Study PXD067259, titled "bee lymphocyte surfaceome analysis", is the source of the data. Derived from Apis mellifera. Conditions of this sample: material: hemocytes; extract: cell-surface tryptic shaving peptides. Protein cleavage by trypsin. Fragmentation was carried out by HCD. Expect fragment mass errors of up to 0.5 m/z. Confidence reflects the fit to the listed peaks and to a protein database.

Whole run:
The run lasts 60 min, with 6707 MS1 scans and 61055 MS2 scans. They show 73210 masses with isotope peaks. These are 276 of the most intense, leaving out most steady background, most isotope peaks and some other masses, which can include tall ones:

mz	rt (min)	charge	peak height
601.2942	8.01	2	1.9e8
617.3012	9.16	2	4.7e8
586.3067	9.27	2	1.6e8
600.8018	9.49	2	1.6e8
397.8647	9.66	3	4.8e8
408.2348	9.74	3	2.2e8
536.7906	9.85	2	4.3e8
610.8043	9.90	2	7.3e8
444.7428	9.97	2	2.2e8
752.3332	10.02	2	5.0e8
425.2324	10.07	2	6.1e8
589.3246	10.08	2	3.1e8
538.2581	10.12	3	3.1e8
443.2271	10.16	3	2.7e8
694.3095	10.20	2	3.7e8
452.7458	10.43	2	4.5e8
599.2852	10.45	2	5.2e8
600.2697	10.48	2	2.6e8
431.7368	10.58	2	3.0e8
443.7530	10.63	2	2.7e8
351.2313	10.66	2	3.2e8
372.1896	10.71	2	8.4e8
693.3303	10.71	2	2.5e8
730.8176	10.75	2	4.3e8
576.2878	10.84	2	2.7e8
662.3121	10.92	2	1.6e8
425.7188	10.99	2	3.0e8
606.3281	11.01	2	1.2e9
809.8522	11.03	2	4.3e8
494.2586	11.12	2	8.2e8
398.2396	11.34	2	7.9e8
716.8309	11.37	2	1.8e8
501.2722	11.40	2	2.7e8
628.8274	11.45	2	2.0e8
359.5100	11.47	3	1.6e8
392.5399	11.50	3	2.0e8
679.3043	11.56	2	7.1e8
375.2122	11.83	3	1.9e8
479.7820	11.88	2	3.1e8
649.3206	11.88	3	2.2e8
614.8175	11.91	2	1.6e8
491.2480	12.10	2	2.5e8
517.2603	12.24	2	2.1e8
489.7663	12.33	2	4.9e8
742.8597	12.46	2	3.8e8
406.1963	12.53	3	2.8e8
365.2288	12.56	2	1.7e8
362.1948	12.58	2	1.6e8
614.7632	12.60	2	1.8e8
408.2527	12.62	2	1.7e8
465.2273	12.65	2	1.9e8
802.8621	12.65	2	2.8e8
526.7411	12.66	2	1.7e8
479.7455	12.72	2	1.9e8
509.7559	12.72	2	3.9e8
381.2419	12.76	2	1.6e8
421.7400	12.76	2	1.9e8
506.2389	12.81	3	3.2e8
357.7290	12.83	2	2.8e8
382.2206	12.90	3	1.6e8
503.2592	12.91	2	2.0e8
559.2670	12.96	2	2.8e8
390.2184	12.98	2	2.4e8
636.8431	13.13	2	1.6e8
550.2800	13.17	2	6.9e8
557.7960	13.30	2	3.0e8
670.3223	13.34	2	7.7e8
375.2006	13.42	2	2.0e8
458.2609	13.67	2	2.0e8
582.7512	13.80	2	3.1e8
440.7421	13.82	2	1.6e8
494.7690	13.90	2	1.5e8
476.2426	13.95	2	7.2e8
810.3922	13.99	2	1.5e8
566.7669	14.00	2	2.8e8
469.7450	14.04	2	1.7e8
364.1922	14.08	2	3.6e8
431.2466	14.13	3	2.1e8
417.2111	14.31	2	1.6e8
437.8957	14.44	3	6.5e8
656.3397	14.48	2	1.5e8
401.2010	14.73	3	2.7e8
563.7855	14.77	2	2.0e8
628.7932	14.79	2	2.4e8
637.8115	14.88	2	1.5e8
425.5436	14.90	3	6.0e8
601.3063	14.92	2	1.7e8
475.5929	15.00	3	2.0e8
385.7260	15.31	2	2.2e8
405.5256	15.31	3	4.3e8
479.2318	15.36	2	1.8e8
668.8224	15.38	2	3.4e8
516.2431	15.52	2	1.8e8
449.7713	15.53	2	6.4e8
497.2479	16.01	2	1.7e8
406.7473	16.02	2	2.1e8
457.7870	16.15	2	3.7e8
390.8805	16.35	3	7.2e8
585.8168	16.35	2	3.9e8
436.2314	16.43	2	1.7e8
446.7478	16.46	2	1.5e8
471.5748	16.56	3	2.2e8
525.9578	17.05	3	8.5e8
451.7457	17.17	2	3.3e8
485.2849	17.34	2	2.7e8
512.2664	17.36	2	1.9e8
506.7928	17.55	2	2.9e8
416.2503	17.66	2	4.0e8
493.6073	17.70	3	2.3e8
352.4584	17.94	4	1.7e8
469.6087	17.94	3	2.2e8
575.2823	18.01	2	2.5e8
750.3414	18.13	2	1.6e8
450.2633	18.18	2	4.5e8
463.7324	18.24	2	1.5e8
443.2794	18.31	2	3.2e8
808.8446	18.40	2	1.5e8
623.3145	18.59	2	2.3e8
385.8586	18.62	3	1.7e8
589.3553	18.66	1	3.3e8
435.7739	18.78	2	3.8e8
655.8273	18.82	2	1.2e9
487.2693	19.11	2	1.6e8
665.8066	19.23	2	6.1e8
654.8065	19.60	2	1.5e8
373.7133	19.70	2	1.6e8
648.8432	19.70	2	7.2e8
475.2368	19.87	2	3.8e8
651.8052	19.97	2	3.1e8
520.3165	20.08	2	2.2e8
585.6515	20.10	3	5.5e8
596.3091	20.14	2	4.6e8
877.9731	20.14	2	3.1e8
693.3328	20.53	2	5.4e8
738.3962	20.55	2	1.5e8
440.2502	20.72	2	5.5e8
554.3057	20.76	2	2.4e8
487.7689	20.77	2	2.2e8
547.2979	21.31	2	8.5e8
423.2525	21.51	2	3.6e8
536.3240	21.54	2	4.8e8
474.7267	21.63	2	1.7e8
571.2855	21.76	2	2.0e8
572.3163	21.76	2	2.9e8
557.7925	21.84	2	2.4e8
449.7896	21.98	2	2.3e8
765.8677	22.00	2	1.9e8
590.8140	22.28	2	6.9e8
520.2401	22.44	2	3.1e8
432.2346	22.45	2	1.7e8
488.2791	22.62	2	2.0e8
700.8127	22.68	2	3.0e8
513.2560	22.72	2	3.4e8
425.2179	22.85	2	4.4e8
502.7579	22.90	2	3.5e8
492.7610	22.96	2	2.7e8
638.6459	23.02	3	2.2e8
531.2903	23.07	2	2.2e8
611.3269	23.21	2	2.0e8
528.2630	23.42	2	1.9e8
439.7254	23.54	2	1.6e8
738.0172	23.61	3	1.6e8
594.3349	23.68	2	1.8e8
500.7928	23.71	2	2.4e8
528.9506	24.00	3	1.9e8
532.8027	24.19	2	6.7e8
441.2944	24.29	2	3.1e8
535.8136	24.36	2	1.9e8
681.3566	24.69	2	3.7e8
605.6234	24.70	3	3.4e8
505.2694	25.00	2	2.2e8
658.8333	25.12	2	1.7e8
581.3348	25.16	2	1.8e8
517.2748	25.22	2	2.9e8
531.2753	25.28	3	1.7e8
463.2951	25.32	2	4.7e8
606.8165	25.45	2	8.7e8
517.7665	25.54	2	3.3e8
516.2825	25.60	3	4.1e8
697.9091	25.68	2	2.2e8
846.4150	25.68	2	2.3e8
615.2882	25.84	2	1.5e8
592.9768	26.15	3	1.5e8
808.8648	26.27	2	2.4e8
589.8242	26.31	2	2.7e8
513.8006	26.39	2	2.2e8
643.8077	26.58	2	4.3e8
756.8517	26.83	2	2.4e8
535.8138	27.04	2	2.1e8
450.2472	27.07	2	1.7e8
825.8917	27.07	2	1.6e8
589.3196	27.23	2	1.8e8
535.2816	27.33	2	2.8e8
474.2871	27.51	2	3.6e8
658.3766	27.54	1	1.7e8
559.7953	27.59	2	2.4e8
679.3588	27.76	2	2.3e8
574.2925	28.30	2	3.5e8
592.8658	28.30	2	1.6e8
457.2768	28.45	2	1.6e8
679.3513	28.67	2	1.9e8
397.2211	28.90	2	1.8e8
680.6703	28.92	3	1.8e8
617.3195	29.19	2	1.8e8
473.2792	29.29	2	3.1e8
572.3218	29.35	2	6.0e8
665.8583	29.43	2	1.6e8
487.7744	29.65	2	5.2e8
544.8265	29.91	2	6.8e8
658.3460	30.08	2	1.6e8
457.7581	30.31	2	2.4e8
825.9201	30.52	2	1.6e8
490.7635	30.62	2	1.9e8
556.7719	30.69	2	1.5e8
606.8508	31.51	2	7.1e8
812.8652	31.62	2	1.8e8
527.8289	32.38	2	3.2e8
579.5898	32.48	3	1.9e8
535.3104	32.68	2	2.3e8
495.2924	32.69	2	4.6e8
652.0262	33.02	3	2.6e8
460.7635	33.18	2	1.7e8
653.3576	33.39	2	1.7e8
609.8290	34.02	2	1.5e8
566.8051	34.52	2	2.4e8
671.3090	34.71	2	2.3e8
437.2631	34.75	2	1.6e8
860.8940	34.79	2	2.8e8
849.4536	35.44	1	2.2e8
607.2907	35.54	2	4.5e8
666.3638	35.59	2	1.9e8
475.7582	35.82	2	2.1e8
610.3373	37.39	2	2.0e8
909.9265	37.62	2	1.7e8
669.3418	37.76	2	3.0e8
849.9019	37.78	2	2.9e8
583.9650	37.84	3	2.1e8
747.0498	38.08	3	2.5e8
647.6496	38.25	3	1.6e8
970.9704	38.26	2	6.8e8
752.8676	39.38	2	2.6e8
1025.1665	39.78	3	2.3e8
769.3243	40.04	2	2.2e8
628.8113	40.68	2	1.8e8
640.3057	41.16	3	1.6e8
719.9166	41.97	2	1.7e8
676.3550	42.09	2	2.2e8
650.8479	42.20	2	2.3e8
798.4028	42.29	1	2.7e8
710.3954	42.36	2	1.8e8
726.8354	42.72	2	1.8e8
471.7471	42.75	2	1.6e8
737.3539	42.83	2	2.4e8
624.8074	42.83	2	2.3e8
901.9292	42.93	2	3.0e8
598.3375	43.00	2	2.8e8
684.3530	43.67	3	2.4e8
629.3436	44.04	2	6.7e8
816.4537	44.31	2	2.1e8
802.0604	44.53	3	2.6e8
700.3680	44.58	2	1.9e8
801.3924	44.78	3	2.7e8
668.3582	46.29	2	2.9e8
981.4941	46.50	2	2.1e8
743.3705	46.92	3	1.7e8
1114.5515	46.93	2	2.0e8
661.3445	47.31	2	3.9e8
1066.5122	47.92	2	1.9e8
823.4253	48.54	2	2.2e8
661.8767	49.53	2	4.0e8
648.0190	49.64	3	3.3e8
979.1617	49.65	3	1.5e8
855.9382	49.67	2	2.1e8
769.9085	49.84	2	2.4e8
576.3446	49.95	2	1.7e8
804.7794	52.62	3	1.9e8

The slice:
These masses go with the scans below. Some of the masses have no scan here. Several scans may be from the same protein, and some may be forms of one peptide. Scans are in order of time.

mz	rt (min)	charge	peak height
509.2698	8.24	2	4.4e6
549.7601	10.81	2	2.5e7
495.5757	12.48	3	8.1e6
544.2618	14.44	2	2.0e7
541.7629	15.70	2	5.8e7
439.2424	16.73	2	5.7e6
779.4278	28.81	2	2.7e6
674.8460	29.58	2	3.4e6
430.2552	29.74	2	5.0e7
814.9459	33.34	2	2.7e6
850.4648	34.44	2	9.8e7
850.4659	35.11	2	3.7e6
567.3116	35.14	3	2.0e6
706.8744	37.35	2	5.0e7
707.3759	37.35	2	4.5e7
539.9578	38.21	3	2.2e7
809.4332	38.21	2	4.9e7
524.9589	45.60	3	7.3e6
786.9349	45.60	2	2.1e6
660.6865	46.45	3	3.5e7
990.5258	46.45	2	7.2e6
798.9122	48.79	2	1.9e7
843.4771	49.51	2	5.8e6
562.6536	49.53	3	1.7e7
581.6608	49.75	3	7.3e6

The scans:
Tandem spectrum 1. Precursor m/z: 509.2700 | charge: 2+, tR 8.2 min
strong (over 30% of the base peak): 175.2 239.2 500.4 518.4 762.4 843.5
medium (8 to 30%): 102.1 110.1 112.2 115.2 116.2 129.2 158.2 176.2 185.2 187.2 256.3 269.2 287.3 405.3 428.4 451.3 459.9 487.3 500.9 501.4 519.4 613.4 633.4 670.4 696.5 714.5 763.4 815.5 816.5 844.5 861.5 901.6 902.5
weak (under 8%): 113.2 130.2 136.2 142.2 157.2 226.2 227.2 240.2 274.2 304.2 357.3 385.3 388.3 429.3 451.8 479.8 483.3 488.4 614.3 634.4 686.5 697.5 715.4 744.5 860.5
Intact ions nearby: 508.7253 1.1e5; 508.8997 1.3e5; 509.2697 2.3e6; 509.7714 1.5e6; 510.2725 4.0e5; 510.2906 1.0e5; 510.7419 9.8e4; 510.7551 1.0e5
Assignment: VREDLTER
Certainty: very high
Explained peaks: 157.2 = y1-H2O, 158.2 = y1-NH3, 175.2 = y1, 239.2 = b2-NH3, 256.3 = b2, 287.3 = y2-NH3, 304.2 = y2, 357.3 = a3, 385.3 = b3, 388.3 = y3-NH3, 405.3 = y3, 459.9 = y7^2, 483.3 = b4-NH3, 518.4 = y4, 519.4 = y4 M+1, 613.4 = b5, 614.3 = b5 M+1, 633.4 = y5, 634.4 = y5 M+1, 686.5 = a6, 696.5 = b6-H2O, 714.5 = b6, 715.4 = b6 M+1, 744.5 = y6-H2O, 762.4 = y6, 763.4 = y6 M+1, 815.5 = a7, 843.5 = b7, 844.5 = b7 M+1, 901.6 = y7-NH3, 902.5 = y7-NH3 M+1

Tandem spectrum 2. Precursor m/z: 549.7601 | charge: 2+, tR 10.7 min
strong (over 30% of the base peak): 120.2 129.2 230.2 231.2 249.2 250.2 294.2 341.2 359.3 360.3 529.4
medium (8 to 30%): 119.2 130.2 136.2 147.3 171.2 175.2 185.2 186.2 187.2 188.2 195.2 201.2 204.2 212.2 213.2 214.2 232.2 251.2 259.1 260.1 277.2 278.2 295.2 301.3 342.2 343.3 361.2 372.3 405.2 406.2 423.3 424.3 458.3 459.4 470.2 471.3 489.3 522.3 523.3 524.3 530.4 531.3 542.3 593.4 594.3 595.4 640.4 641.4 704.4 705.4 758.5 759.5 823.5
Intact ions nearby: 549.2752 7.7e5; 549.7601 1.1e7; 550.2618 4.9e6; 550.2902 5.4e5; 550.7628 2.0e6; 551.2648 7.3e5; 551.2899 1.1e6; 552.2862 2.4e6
Assignment: EFTQAVEM[Oxidation]K
Certainty: very high
Explained peaks: 120.2 = imm F, 129.2 = y1-H2O, 147.3 = y1, 249.2 = a2, 259.1 = b2-H2O, 277.2 = b2, 294.2 = y2, 405.2 = y3-H2O, 423.3 = y3, 522.3 = y4, 593.4 = y5, 704.4 = y6-NH3

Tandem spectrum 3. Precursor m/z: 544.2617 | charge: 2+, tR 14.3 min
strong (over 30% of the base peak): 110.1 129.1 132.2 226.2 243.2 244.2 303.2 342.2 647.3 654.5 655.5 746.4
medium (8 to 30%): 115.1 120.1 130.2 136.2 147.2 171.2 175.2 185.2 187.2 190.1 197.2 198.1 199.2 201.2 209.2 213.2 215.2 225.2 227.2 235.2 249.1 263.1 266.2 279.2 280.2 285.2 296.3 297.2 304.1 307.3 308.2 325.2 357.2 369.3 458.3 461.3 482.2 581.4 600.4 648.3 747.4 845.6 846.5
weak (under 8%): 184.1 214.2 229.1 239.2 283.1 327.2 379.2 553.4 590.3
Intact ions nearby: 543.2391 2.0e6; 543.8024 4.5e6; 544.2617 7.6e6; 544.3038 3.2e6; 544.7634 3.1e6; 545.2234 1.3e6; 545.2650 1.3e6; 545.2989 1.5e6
Assignment: NQVVGEGTHF
Certainty: very high
Explained peaks: 110.1 = imm H, 120.1 = imm F, 215.2 = a2, 225.2 = b2-H2O, 226.2 = b2-NH3, 243.2 = b2, 285.2 = y2-H2O, 303.2 = y2, 325.2 = b3-NH3, 342.2 = b3, 461.3 = y4, 590.3 = y5, 647.3 = y6, 648.3 = y6 M+1, 746.4 = y7, 747.4 = y7 M+1, 845.6 = y8, 846.5 = y8 M+1

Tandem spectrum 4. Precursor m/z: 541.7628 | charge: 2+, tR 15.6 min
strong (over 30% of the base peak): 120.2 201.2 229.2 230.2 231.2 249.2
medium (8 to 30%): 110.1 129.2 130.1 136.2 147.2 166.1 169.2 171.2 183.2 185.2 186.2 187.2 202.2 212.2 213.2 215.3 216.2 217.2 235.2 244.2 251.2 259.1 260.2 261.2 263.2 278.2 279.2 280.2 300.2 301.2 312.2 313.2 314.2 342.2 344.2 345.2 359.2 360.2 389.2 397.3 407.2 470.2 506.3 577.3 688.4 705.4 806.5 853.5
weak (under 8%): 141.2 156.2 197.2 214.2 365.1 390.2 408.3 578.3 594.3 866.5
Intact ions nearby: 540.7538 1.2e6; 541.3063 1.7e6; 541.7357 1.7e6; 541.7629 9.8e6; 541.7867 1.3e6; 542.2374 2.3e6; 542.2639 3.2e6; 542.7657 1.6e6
Compared with scan 2, this peptide measures about 15.99 Da lighter. Recurring here: scan 2's y1. Moved by the same mass: that scan's y2 to 278.2, y3 to 407.2.
Assignment: EFTQAVEMK
Certainty: very high
Explained peaks: 120.2 = imm F, 129.2 = y1-H2O, 147.2 = y1, 249.2 = a2, 259.1 = b2-H2O, 260.2 = y2-H2O, 278.2 = y2, 389.2 = y3-H2O, 407.2 = y3, 506.3 = y4 or b4, 577.3 = y5 or b5, 688.4 = y6-NH3, 705.4 = y6, 806.5 = y7

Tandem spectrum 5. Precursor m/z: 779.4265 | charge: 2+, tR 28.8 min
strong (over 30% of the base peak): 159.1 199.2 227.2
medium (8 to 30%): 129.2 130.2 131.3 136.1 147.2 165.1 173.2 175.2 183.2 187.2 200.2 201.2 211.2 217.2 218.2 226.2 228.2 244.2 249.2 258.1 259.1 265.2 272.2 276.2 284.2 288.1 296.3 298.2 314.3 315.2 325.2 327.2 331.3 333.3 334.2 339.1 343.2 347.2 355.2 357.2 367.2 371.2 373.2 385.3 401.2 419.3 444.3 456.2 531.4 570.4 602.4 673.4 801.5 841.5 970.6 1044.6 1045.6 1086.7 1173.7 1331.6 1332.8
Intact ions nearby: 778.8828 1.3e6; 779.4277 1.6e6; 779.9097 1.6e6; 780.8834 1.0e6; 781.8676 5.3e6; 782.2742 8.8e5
Assignment: IISAEGDAQAASLIAK
Certainty: very high
Explained peaks: 129.2 = y1-H2O, 147.2 = y1, 199.2 = a2, 201.2 = y2-NH3, 218.2 = y2, 227.2 = b2, 296.3 = b3-H2O, 314.3 = b3, 331.3 = y3, 357.2 = a4, 367.2 = b4-H2O, 385.3 = b4, 444.3 = y4, 531.4 = y5, 602.4 = y6, 673.4 = y7, 801.5 = y8, 970.6 = y10-NH3, 1044.6 = y11, 1045.6 = y11 M+1, 1173.7 = y12, 1331.6 = y14, 1332.8 = y14 M+1

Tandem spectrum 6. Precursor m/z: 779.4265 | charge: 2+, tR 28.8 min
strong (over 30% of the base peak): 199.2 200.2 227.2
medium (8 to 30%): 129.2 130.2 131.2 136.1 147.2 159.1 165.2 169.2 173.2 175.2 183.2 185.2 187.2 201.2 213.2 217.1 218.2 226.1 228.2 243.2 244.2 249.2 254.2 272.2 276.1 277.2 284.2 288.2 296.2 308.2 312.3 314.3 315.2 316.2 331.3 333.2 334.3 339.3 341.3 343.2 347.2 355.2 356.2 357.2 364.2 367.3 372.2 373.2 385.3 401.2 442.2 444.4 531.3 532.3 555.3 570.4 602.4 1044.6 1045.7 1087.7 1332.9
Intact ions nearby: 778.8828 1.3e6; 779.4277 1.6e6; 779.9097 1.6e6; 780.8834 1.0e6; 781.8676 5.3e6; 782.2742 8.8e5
The same precursor as scan 5 and at about the same time. The peaks in common include that scan's b4, y1, y2, y3, y4, y5, y6 and y11.
Assignment: IISAEGDAQAASLIAK
Certainty: very high
Explained peaks: 129.2 = y1-H2O, 147.2 = y1, 199.2 = a2, 218.2 = y2, 227.2 = b2, 296.2 = b3-H2O, 314.3 = b3, 331.3 = y3, 357.2 = a4, 367.3 = b4-H2O, 385.3 = b4, 444.4 = y4, 531.3 = y5, 602.4 = y6, 1044.6 = y11

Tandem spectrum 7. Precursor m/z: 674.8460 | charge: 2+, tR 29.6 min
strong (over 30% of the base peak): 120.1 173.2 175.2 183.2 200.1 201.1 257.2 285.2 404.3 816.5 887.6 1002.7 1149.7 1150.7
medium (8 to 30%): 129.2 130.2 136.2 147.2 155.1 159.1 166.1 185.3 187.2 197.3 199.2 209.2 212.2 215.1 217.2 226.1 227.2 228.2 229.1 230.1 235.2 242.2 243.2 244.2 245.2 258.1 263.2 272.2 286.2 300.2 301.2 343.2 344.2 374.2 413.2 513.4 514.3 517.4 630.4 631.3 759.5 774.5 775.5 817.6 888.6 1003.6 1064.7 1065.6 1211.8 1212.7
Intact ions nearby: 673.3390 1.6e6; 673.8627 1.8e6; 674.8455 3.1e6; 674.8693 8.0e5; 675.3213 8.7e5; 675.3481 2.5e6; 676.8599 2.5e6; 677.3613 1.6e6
Assignment: AQFDAGELITQR
Certainty: very high
Explained peaks: 120.1 = imm F, 175.2 = y1, 183.2 = b2-NH3, 200.1 = b2, 285.2 = y2-H2O, 404.3 = y3, 517.4 = y4, 630.4 = y5, 759.5 = y6, 816.5 = y7, 817.6 = y7 M+1, 887.6 = y8, 888.6 = y8 M+1, 1002.7 = y9, 1003.6 = y9 M+1, 1149.7 = y10, 1150.7 = y10 M+1

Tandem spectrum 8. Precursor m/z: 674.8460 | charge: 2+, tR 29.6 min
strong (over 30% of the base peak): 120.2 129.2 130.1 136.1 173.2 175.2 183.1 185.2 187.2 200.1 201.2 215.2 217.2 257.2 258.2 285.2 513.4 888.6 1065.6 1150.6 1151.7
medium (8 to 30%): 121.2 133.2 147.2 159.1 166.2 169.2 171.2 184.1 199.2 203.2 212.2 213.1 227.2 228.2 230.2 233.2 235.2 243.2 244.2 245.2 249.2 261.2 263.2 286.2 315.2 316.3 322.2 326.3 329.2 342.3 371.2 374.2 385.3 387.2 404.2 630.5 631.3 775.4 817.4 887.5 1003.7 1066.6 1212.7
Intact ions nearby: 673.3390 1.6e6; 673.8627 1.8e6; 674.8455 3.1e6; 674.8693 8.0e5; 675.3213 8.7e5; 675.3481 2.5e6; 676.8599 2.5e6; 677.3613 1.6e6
The same precursor as scan 7 and at about the same time. Shared peaks include that scan's b2, y1, y3, y5 and y8.
Assignment: AQFDAGELITQR
Certainty: moderate
Explained peaks: 120.2 = imm F, 175.2 = y1, 183.1 = b2-NH3, 200.1 = b2, 285.2 = y2-H2O, 329.2 = b3-H2O, 387.2 = y3-NH3, 404.2 = y3, 630.5 = y5, 887.5 = y8

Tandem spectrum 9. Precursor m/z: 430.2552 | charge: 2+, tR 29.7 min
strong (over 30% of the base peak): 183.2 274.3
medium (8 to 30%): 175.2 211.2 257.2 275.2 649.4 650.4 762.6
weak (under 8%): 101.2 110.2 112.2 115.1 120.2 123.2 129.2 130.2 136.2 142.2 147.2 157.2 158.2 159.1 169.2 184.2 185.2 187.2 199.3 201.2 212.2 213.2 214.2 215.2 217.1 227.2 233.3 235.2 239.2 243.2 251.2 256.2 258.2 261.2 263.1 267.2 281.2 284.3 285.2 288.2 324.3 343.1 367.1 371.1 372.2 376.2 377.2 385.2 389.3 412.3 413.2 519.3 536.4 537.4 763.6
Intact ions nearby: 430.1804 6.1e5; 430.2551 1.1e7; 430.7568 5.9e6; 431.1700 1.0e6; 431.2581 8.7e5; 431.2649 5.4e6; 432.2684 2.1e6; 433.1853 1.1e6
Assignment: PIIFDVR
Certainty: very high
Explained peaks: 120.2 = imm F, 158.2 = y1-NH3, 175.2 = y1, 183.2 = a2, 211.2 = b2, 257.2 = y2-NH3, 274.3 = y2, 324.3 = b3, 372.2 = y3-NH3, 389.3 = y3, 536.4 = y4, 537.4 = y4 M+1, 649.4 = y5, 650.4 = y5 M+1, 762.6 = y6, 763.6 = y6 M+1

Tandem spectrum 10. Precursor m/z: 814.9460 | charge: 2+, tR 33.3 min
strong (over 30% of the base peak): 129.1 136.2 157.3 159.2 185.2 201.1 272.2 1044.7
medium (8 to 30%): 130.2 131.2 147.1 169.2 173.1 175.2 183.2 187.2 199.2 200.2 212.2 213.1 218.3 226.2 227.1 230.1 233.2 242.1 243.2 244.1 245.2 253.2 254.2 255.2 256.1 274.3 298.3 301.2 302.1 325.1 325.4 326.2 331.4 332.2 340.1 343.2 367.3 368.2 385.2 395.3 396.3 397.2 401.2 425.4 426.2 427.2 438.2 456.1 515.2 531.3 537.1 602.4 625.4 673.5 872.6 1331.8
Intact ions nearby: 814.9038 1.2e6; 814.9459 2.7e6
Compared with scan 5, this peptide measures about 71.04 Da heavier. The peaks in common include that scan's y1, y2, y3, y5, y6, y7, y11 and y14. Moved by the same mass: that scan's b2 to 298.3 (b3 here), b3 to 385.2 (b4 here), y8 to 872.6 (y9 here).
Assignment: AIISAEGDAQAASLIAK
Certainty: very high
Explained peaks: 129.1 = y1-H2O, 147.1 = y1, 157.3 = a2, 185.2 = b2, 200.2 = y2-H2O, 218.3 = y2, 298.3 = b3, 331.4 = y3, 367.3 = b4-H2O, 385.2 = b4, 531.3 = y5, 602.4 = y6, 673.5 = y7, 872.6 = y9, 1044.7 = y11, 1331.8 = y14

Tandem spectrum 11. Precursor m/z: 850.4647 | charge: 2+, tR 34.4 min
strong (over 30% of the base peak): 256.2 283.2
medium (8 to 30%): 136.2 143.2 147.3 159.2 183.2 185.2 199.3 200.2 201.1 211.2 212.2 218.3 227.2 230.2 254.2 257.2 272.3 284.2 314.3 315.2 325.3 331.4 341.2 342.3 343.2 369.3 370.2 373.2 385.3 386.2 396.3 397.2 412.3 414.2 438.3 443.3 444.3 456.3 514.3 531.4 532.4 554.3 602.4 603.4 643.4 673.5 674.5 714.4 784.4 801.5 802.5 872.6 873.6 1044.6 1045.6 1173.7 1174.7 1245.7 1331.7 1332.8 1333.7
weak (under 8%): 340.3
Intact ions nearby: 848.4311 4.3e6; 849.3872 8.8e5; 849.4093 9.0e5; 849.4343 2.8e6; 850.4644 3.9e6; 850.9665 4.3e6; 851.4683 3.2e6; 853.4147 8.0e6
Relative to scan 10, the neutral mass is about 71.04 Da heavier. Recurring here: that scan's y2, y3, y5, y6, y7, y9, y11 and y14. Moved by the same mass: scan 10's b2 to 256.2 (b3 here), b3 to 369.3 (b4 here), b4 to 456.3 (b5 here).
Assignment: AAIISAEGDAQAASLIAK
Certainty: very high
Explained peaks: 143.2 = b2, 147.3 = y1, 201.1 = y2-NH3, 218.3 = y2, 256.2 = b3, 314.3 = y3-NH3, 331.4 = y3, 341.2 = a4, 369.3 = b4, 438.3 = b5-H2O, 444.3 = y4, 456.3 = b5, 531.4 = y5, 532.4 = y5 M+1, 602.4 = y6, 673.5 = y7, 674.5 = y7 M+1, 801.5 = y8, 872.6 = y9, 1044.6 = y11, 1173.7 = y12, 1331.7 = y14

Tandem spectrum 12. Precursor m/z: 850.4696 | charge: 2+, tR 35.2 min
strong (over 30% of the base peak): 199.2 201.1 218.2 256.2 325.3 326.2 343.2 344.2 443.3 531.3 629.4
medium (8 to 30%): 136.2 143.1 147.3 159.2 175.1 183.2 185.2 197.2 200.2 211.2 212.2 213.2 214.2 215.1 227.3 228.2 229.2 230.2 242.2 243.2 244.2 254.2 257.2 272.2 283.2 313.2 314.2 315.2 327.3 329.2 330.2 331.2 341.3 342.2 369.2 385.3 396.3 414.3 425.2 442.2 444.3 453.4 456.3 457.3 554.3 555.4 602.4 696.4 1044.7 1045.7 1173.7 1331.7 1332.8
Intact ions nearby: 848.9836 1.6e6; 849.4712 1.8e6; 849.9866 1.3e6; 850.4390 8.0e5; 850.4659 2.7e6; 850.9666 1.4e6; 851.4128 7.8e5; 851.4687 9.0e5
Same precursor as scan 11. Shared peaks include scan 11's y1, y2, y3, y5, y6, y11, y12 and y14.
Assignment: AAIISAEGDAQAASLIAK
Certainty: high
Explained peaks: 143.1 = b2, 147.3 = y1, 201.1 = y2-NH3, 218.2 = y2, 228.2 = a3, 256.2 = b3, 313.2 = y3-H2O, 314.2 = y3-NH3, 331.2 = y3, 341.3 = a4, 369.2 = b4, 456.3 = b5, 531.3 = y5, 602.4 = y6, 1044.7 = y11, 1045.7 = y11 M+1, 1173.7 = y12, 1331.7 = y14, 1332.8 = y14 M+1

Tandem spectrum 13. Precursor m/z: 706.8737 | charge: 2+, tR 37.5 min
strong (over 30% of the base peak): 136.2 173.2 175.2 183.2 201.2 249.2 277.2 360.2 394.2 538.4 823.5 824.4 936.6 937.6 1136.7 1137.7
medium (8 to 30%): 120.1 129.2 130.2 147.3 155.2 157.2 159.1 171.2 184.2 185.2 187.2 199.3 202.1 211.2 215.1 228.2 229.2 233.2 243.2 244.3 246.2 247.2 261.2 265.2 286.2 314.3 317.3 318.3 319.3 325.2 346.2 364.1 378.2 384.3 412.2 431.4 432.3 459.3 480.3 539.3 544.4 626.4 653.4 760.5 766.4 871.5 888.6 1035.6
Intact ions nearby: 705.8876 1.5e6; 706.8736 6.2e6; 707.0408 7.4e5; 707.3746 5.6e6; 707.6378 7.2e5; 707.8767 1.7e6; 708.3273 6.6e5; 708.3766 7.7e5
Assignment: IYTVLGIDYAER
Certainty: very high
Explained peaks: 136.2 = imm Y, 157.2 = y1-H2O, 175.2 = y1, 249.2 = a2, 277.2 = b2, 286.2 = y2-H2O, 360.2 = b3-H2O, 378.2 = b3, 459.3 = b4-H2O, 538.4 = y4, 539.3 = y4 M+1, 653.4 = y5, 760.5 = b7, 766.4 = y6, 823.5 = y7, 824.4 = y7 M+1, 936.6 = y8, 937.6 = y8 M+1, 1035.6 = y9, 1136.7 = y10, 1137.7 = y10 M+1

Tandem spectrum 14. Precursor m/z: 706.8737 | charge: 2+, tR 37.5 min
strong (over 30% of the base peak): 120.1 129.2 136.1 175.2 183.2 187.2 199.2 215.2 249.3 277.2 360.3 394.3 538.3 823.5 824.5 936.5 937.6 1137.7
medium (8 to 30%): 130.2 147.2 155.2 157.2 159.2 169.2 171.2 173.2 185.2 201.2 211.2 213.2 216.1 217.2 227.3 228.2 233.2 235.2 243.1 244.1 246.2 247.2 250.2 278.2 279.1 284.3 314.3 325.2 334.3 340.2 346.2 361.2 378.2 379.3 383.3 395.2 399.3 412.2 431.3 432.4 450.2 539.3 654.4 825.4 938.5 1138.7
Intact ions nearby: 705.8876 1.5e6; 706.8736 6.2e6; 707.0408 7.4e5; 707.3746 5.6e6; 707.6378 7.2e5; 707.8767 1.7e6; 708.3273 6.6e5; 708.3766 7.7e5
Same precursor as scan 13 and at about the same time. Shared peaks include that scan's b2, b3, y1, y4, y7 and y8.
Assignment: IYTVLGIDYAER
Certainty: high
Explained peaks: 136.1 = imm Y, 157.2 = y1-H2O, 175.2 = y1, 249.3 = a2, 277.2 = b2, 360.3 = b3-H2O, 378.2 = b3, 412.2 = y7^2, 538.3 = y4, 823.5 = y7, 936.5 = y8

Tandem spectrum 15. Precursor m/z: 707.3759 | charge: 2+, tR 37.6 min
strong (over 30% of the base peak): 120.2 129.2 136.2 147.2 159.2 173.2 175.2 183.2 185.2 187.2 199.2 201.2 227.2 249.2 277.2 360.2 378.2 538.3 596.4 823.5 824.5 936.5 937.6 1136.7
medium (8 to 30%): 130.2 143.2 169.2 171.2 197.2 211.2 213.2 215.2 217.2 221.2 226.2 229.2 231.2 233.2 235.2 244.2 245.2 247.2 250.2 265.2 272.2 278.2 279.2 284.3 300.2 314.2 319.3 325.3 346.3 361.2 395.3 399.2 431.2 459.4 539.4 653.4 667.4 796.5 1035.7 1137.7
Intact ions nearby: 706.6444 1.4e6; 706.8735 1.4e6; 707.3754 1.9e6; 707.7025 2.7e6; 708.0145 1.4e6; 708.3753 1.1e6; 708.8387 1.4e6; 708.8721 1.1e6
Assignment: IYTVLGIDYAER via the M+1 peak
Certainty: very high
Explained peaks: 136.2 = imm Y, 175.2 = y1, 249.2 = a2, 277.2 = b2, 360.2 = b3-H2O, 361.2 = b3-H2O M+1, 378.2 = b3, 459.4 = b4-H2O, 538.3 = y4, 539.4 = y4 M+1, 653.4 = y5, 823.5 = y7, 824.5 = y7 M+1, 936.5 = y8, 937.6 = y8 M+1, 1035.7 = y9, 1136.7 = y10, 1137.7 = y10 M+1

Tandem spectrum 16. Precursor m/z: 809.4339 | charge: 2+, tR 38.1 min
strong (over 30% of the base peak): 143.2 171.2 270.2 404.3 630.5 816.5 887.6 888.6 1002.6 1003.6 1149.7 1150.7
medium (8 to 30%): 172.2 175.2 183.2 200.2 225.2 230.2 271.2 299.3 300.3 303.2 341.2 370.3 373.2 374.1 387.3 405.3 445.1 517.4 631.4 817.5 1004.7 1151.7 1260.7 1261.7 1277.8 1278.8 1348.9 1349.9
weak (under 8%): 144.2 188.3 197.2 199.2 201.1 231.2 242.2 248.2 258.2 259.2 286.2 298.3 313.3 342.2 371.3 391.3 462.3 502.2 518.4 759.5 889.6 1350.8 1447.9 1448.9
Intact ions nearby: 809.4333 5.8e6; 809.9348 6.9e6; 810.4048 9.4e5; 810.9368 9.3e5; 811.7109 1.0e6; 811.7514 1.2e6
Against scan 7, this peptide measures about 269.18 Da heavier. The peaks in common include scan 7's y3, y4, y5, y6, y7, y8, y9 and y10.
Assignment: AVVAQFDAGELITQR
Certainty: very high
Explained peaks: 143.2 = a2, 171.2 = b2, 175.2 = y1, 242.2 = a3, 270.2 = b3, 286.2 = y2-NH3, 303.2 = y2, 313.3 = a4, 341.2 = b4, 387.3 = y3-NH3, 404.3 = y3, 405.3 = y3 M+1, 517.4 = y4, 518.4 = y4 M+1, 630.5 = y5, 631.4 = y5 M+1, 759.5 = y6, 816.5 = y7, 817.5 = y7 M+1, 887.6 = y8, 888.6 = y8 M+1, 1002.6 = y9, 1003.6 = y9 M+1, 1149.7 = y10, 1150.7 = y10 M+1, 1260.7 = y11-NH3, 1261.7 = y11-NH3 M+1, 1277.8 = y11, 1348.9 = y12, 1349.9 = y12 M+1, 1447.9 = y13, 1448.9 = y13 M+1

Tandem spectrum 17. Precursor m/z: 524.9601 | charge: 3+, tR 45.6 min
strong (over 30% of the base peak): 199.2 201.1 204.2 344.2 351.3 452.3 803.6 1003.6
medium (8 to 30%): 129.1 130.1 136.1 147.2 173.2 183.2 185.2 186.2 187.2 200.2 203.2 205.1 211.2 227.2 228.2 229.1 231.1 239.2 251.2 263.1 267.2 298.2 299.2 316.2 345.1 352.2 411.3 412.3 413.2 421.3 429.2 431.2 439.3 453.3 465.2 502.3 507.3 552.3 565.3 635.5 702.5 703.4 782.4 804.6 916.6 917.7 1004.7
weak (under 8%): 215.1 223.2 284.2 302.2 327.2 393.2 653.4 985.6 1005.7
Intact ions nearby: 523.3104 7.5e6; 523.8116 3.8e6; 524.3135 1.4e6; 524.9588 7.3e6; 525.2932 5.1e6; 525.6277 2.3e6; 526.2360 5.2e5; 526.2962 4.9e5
Assignment: ILDDISITHLTFGK
Certainty: very high
Explained peaks: 129.1 = y1-H2O, 147.2 = y1, 187.2 = y2-NH3, 199.2 = a2, 204.2 = y2, 227.2 = b2, 351.3 = y3, 393.2 = y7-H2O^2, 439.3 = b4-H2O, 452.3 = y4, 502.3 = y9^2, 552.3 = b5-H2O or b10-H2O^2, 565.3 = y5, 702.5 = y6, 703.4 = y6 M+1, 803.6 = y7, 804.6 = y7 M+1, 916.6 = y8, 917.7 = y8 M+1, 985.6 = y9-H2O, 1003.6 = y9, 1004.7 = y9 M+1

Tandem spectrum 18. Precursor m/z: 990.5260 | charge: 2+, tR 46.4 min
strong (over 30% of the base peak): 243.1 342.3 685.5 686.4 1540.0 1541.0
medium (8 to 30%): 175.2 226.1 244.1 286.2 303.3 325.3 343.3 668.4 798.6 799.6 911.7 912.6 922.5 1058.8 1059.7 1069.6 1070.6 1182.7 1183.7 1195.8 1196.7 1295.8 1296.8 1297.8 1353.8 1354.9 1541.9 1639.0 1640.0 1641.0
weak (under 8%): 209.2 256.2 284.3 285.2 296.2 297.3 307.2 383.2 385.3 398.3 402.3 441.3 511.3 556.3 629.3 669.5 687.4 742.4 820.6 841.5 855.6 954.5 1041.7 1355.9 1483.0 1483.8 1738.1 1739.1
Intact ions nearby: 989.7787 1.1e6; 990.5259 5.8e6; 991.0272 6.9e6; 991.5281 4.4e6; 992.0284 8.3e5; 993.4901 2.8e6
Relative to scan 3, the neutral mass is about 892.53 Da heavier. Shared peaks include that scan's b2 and b3. Moved by the same mass: that scan's y2 to 1195.8 (y9 here), y4 to 1353.8 (y11 here), y5 to 1483.0 (y12 here), y6 to 1540.0 (y13 here), y7 to 1639.0 (y14 here).
Assignment: NQVVGEGTHFIIPWVQR
Certainty: very high
Explained peaks: 175.2 = y1, 226.1 = b2-NH3, 243.1 = b2, 286.2 = y2-NH3, 303.3 = y2, 325.3 = b3-NH3, 342.3 = b3, 385.3 = y3-NH3, 402.3 = y3, 441.3 = b4, 668.4 = y5-NH3 or y11-H2O^2, 685.5 = y5, 686.4 = y5 M+1, 798.6 = y6, 799.6 = y6 M+1, 911.7 = y7, 912.6 = y7 M+1, 922.5 = b9, 1058.8 = y8, 1059.7 = y8 M+1, 1069.6 = b10, 1070.6 = b10 M+1, 1182.7 = b11, 1195.8 = y9, 1196.7 = y9 M+1, 1295.8 = b12, 1296.8 = y10, 1297.8 = y10 M+1, 1353.8 = y11, 1354.9 = y11 M+1, 1483.0 = y12, 1483.8 = y12 M+1, 1540.0 = y13, 1541.0 = y13 M+1, 1639.0 = y14, 1640.0 = y14 M+1, 1738.1 = y15, 1739.1 = y15 M+1

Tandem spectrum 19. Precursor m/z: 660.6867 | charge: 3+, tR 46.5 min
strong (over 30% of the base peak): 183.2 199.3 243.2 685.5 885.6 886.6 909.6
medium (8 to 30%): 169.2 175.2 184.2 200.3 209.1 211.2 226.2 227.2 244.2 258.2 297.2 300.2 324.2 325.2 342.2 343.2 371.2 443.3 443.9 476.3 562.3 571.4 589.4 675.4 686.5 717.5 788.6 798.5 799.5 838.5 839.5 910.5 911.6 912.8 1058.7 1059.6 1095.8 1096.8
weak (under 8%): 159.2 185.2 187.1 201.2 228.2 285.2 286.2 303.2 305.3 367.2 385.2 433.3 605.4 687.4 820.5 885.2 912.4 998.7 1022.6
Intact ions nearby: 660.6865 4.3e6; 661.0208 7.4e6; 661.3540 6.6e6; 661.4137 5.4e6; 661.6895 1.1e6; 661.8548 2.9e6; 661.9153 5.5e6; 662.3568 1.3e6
Same neutral mass as scan 18, at another charge and at about the same time. Recurring here: scan 18's b2, b3, y1, y2, y5, y6, y7 and y8.
Assignment: NQVVGEGTHFIIPWVQR
Certainty: very high
Explained peaks: 159.2 = imm W, 175.2 = y1, 226.2 = b2-NH3, 243.2 = b2, 285.2 = y2-H2O, 303.2 = y2, 324.2 = b3-H2O, 342.2 = b3, 385.2 = y3-NH3, 571.4 = y4-NH3, 685.5 = y5, 686.5 = y5 M+1, 798.5 = y6, 799.5 = y6 M+1, 911.6 = y7, 1058.7 = y8, 1059.6 = y8 M+1

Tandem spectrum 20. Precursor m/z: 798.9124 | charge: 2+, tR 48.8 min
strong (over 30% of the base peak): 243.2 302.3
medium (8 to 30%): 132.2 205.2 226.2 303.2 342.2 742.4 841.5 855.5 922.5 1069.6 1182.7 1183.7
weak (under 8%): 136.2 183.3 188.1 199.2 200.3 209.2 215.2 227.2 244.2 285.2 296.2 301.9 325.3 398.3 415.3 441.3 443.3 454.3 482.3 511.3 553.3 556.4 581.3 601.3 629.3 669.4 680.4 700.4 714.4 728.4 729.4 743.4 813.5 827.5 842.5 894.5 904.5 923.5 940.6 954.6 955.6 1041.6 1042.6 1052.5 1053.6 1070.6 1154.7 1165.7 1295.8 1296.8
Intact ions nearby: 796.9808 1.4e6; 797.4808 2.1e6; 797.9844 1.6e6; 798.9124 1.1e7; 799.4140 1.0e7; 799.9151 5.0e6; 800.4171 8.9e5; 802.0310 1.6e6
Relative to scan 18, the neutral mass is about 383.23 Da lighter. Shared peaks include scan 18's b2, b3, b4, b9, b10, b11 and b12. Moved by the same mass: scan 18's y5 to 302.3 (y2 here), y6 to 415.3 (y3 here).
Assignment: NQVVGEGTHFIIPW
Certainty: very high
Explained peaks: 188.1 = y1-NH3, 205.2 = y1, 215.2 = a2, 226.2 = b2-NH3, 243.2 = b2, 285.2 = y2-NH3, 302.3 = y2, 325.3 = b3-NH3, 342.2 = b3, 415.3 = y3, 441.3 = b4, 904.5 = b9-H2O, 922.5 = b9, 923.5 = b9 M+1, 1041.6 = a10, 1052.5 = b10-NH3, 1069.6 = b10, 1070.6 = b10 M+1, 1154.7 = a11, 1165.7 = b11-NH3, 1182.7 = b11, 1183.7 = b11 M+1, 1295.8 = b12, 1296.8 = b12 M+1

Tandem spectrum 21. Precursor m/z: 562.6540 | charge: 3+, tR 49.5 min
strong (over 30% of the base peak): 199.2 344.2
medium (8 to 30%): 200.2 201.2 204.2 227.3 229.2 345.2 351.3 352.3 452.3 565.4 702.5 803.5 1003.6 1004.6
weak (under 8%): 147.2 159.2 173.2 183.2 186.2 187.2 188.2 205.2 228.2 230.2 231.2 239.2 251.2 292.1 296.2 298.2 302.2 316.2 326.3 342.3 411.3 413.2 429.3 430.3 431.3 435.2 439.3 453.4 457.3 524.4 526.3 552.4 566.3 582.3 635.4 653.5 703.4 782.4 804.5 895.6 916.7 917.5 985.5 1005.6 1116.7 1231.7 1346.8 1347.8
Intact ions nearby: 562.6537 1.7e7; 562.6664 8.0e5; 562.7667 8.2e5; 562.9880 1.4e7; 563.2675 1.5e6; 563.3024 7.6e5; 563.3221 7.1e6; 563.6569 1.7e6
Against scan 17, this peptide measures about 113.08 Da heavier. The peaks in common include that scan's y2, y3, y4, y5, y6, y7, y8 and y9.
Assignment: LILDDISITHLTFGK
Certainty: very high
Explained peaks: 147.2 = y1, 186.2 = y2-H2O, 187.2 = y2-NH3, 199.2 = a2, 204.2 = y2, 227.3 = b2, 351.3 = y3, 435.2 = y4-NH3, 452.3 = y4, 565.4 = y5, 566.3 = y5 M+1, 702.5 = y6, 703.4 = y6 M+1, 803.5 = y7, 804.5 = y7 M+1, 916.7 = y8, 917.5 = y8 M+1, 1003.6 = y9, 1004.6 = y9 M+1, 1116.7 = y10, 1231.7 = y11, 1346.8 = y12, 1347.8 = y12 M+1

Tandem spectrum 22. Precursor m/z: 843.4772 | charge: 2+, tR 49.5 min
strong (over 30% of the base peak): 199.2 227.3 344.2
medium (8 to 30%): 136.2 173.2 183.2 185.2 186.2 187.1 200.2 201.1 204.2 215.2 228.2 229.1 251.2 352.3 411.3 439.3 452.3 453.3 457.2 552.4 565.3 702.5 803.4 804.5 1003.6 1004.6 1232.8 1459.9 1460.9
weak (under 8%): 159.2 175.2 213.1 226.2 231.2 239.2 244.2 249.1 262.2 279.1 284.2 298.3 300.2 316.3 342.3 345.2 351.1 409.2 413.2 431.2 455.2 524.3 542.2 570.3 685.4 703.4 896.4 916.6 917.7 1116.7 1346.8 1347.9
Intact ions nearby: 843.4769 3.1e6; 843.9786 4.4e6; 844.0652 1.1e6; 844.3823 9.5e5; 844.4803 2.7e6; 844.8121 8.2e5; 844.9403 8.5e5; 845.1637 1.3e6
The same neutral mass as scan 21, at another charge and at about the same time. The peaks in common include that scan's y4, y5, y6, y7, y8, y9, y10 and y12.
Assignment: LILDDISITHLTFGK
Certainty: very high
Explained peaks: 187.1 = y2-NH3, 199.2 = a2, 204.2 = y2, 227.3 = b2, 452.3 = y4, 455.2 = b4, 542.2 = a5, 552.4 = b5-H2O, 565.3 = y5, 570.3 = b5, 685.4 = y6-NH3, 702.5 = y6, 703.4 = y6 M+1, 803.4 = y7, 804.5 = y7 M+1, 916.6 = y8, 1003.6 = y9, 1004.6 = y9 M+1, 1116.7 = y10, 1346.8 = y12, 1347.9 = y12 M+1, 1459.9 = y13, 1460.9 = y13 M+1

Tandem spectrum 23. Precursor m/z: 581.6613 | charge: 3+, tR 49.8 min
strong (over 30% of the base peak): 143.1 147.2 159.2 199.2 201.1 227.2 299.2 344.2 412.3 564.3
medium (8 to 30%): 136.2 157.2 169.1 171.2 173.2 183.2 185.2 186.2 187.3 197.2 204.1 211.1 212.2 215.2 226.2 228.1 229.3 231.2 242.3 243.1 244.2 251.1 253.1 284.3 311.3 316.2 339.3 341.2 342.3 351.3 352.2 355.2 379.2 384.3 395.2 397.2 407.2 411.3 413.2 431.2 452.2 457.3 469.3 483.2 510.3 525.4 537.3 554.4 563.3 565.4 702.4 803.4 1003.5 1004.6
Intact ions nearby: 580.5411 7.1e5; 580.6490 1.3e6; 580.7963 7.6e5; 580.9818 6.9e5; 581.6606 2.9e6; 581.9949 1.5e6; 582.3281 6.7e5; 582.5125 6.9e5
Relative to scan 21, the neutral mass is about 57.02 Da heavier. Shared peaks include scan 21's y1, y2, y3, y4, y5, y6, y7 and y9. Moved by the same mass: that scan's b2 to 284.3 (b3 here).
Assignment: GLILDDISITHLTFGK
Certainty: very high
Explained peaks: 143.1 = a2, 147.2 = y1, 171.2 = b2, 199.2 = b4^2, 204.1 = y2, 284.3 = b3, 351.3 = y3, 397.2 = b4, 452.2 = y4, 565.4 = y5, 702.4 = y6, 803.4 = y7, 1003.5 = y9, 1004.6 = y9 M+1

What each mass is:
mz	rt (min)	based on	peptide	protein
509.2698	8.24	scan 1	VREDLTER	Prohibitin (A0A7M7GMA7)
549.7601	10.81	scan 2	EFTQAVEM[Oxidation]K	Prohibitin (A0A7M7GMA7)
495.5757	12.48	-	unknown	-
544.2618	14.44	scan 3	NQVVGEGTHF	Prohibitin (A0A7M7GMA7)
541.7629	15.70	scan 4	EFTQAVEMK	Prohibitin (A0A7M7GMA7)
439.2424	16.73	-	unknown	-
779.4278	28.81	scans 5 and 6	IISAEGDAQAASLIAK	Prohibitin (A0A7M7GMA7)
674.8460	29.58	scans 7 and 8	AQFDAGELITQR	Prohibitin (A0A7M7GMA7)
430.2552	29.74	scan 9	PIIFDVR	Prohibitin (A0A7M7GMA7)
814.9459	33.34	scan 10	AIISAEGDAQAASLIAK	Prohibitin (A0A7M7GMA7)
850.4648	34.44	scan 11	AAIISAEGDAQAASLIAK	Prohibitin (A0A7M7GMA7)
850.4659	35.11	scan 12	AAIISAEGDAQAASLIAK	Prohibitin (A0A7M7GMA7)
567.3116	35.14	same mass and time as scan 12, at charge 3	AAIISAEGDAQAASLIAK	Prohibitin (A0A7M7GMA7)
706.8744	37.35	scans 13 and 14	IYTVLGIDYAER	Prohibitin (A0A7M7GMA7)
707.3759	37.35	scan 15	IYTVLGIDYAER via the M+1 peak	Prohibitin (A0A7M7GMA7)
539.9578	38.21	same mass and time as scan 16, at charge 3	AVVAQFDAGELITQR	Prohibitin (A0A7M7GMA7)
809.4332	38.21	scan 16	AVVAQFDAGELITQR	Prohibitin (A0A7M7GMA7)
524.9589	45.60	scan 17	ILDDISITHLTFGK	Prohibitin (A0A7M7GMA7)
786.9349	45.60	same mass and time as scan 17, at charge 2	ILDDISITHLTFGK	Prohibitin (A0A7M7GMA7)
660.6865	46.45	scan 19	NQVVGEGTHFIIPWVQR	Prohibitin (A0A7M7GMA7)
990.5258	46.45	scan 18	NQVVGEGTHFIIPWVQR	Prohibitin (A0A7M7GMA7)
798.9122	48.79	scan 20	NQVVGEGTHFIIPW	Prohibitin (A0A7M7GMA7)
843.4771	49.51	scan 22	LILDDISITHLTFGK	Prohibitin (A0A7M7GMA7)
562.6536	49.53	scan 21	LILDDISITHLTFGK	Prohibitin (A0A7M7GMA7)
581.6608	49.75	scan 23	GLILDDISITHLTFGK	Prohibitin (A0A7M7GMA7)

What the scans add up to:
- Scans 1, 2, 3, 4, 5, 6, 7, 9, 10, 11, 12, 13, 14, 15, 16, 17, 18, 19, 20, 21, 22 and 23: 15 peptides of Prohibitin (408412, A0A7M7GMA7). These scans cover residues 46-69, 105-116, 128-142, 149-156, 161-185 and 208-225 of its 271 residues. Scan 8 may belong here too.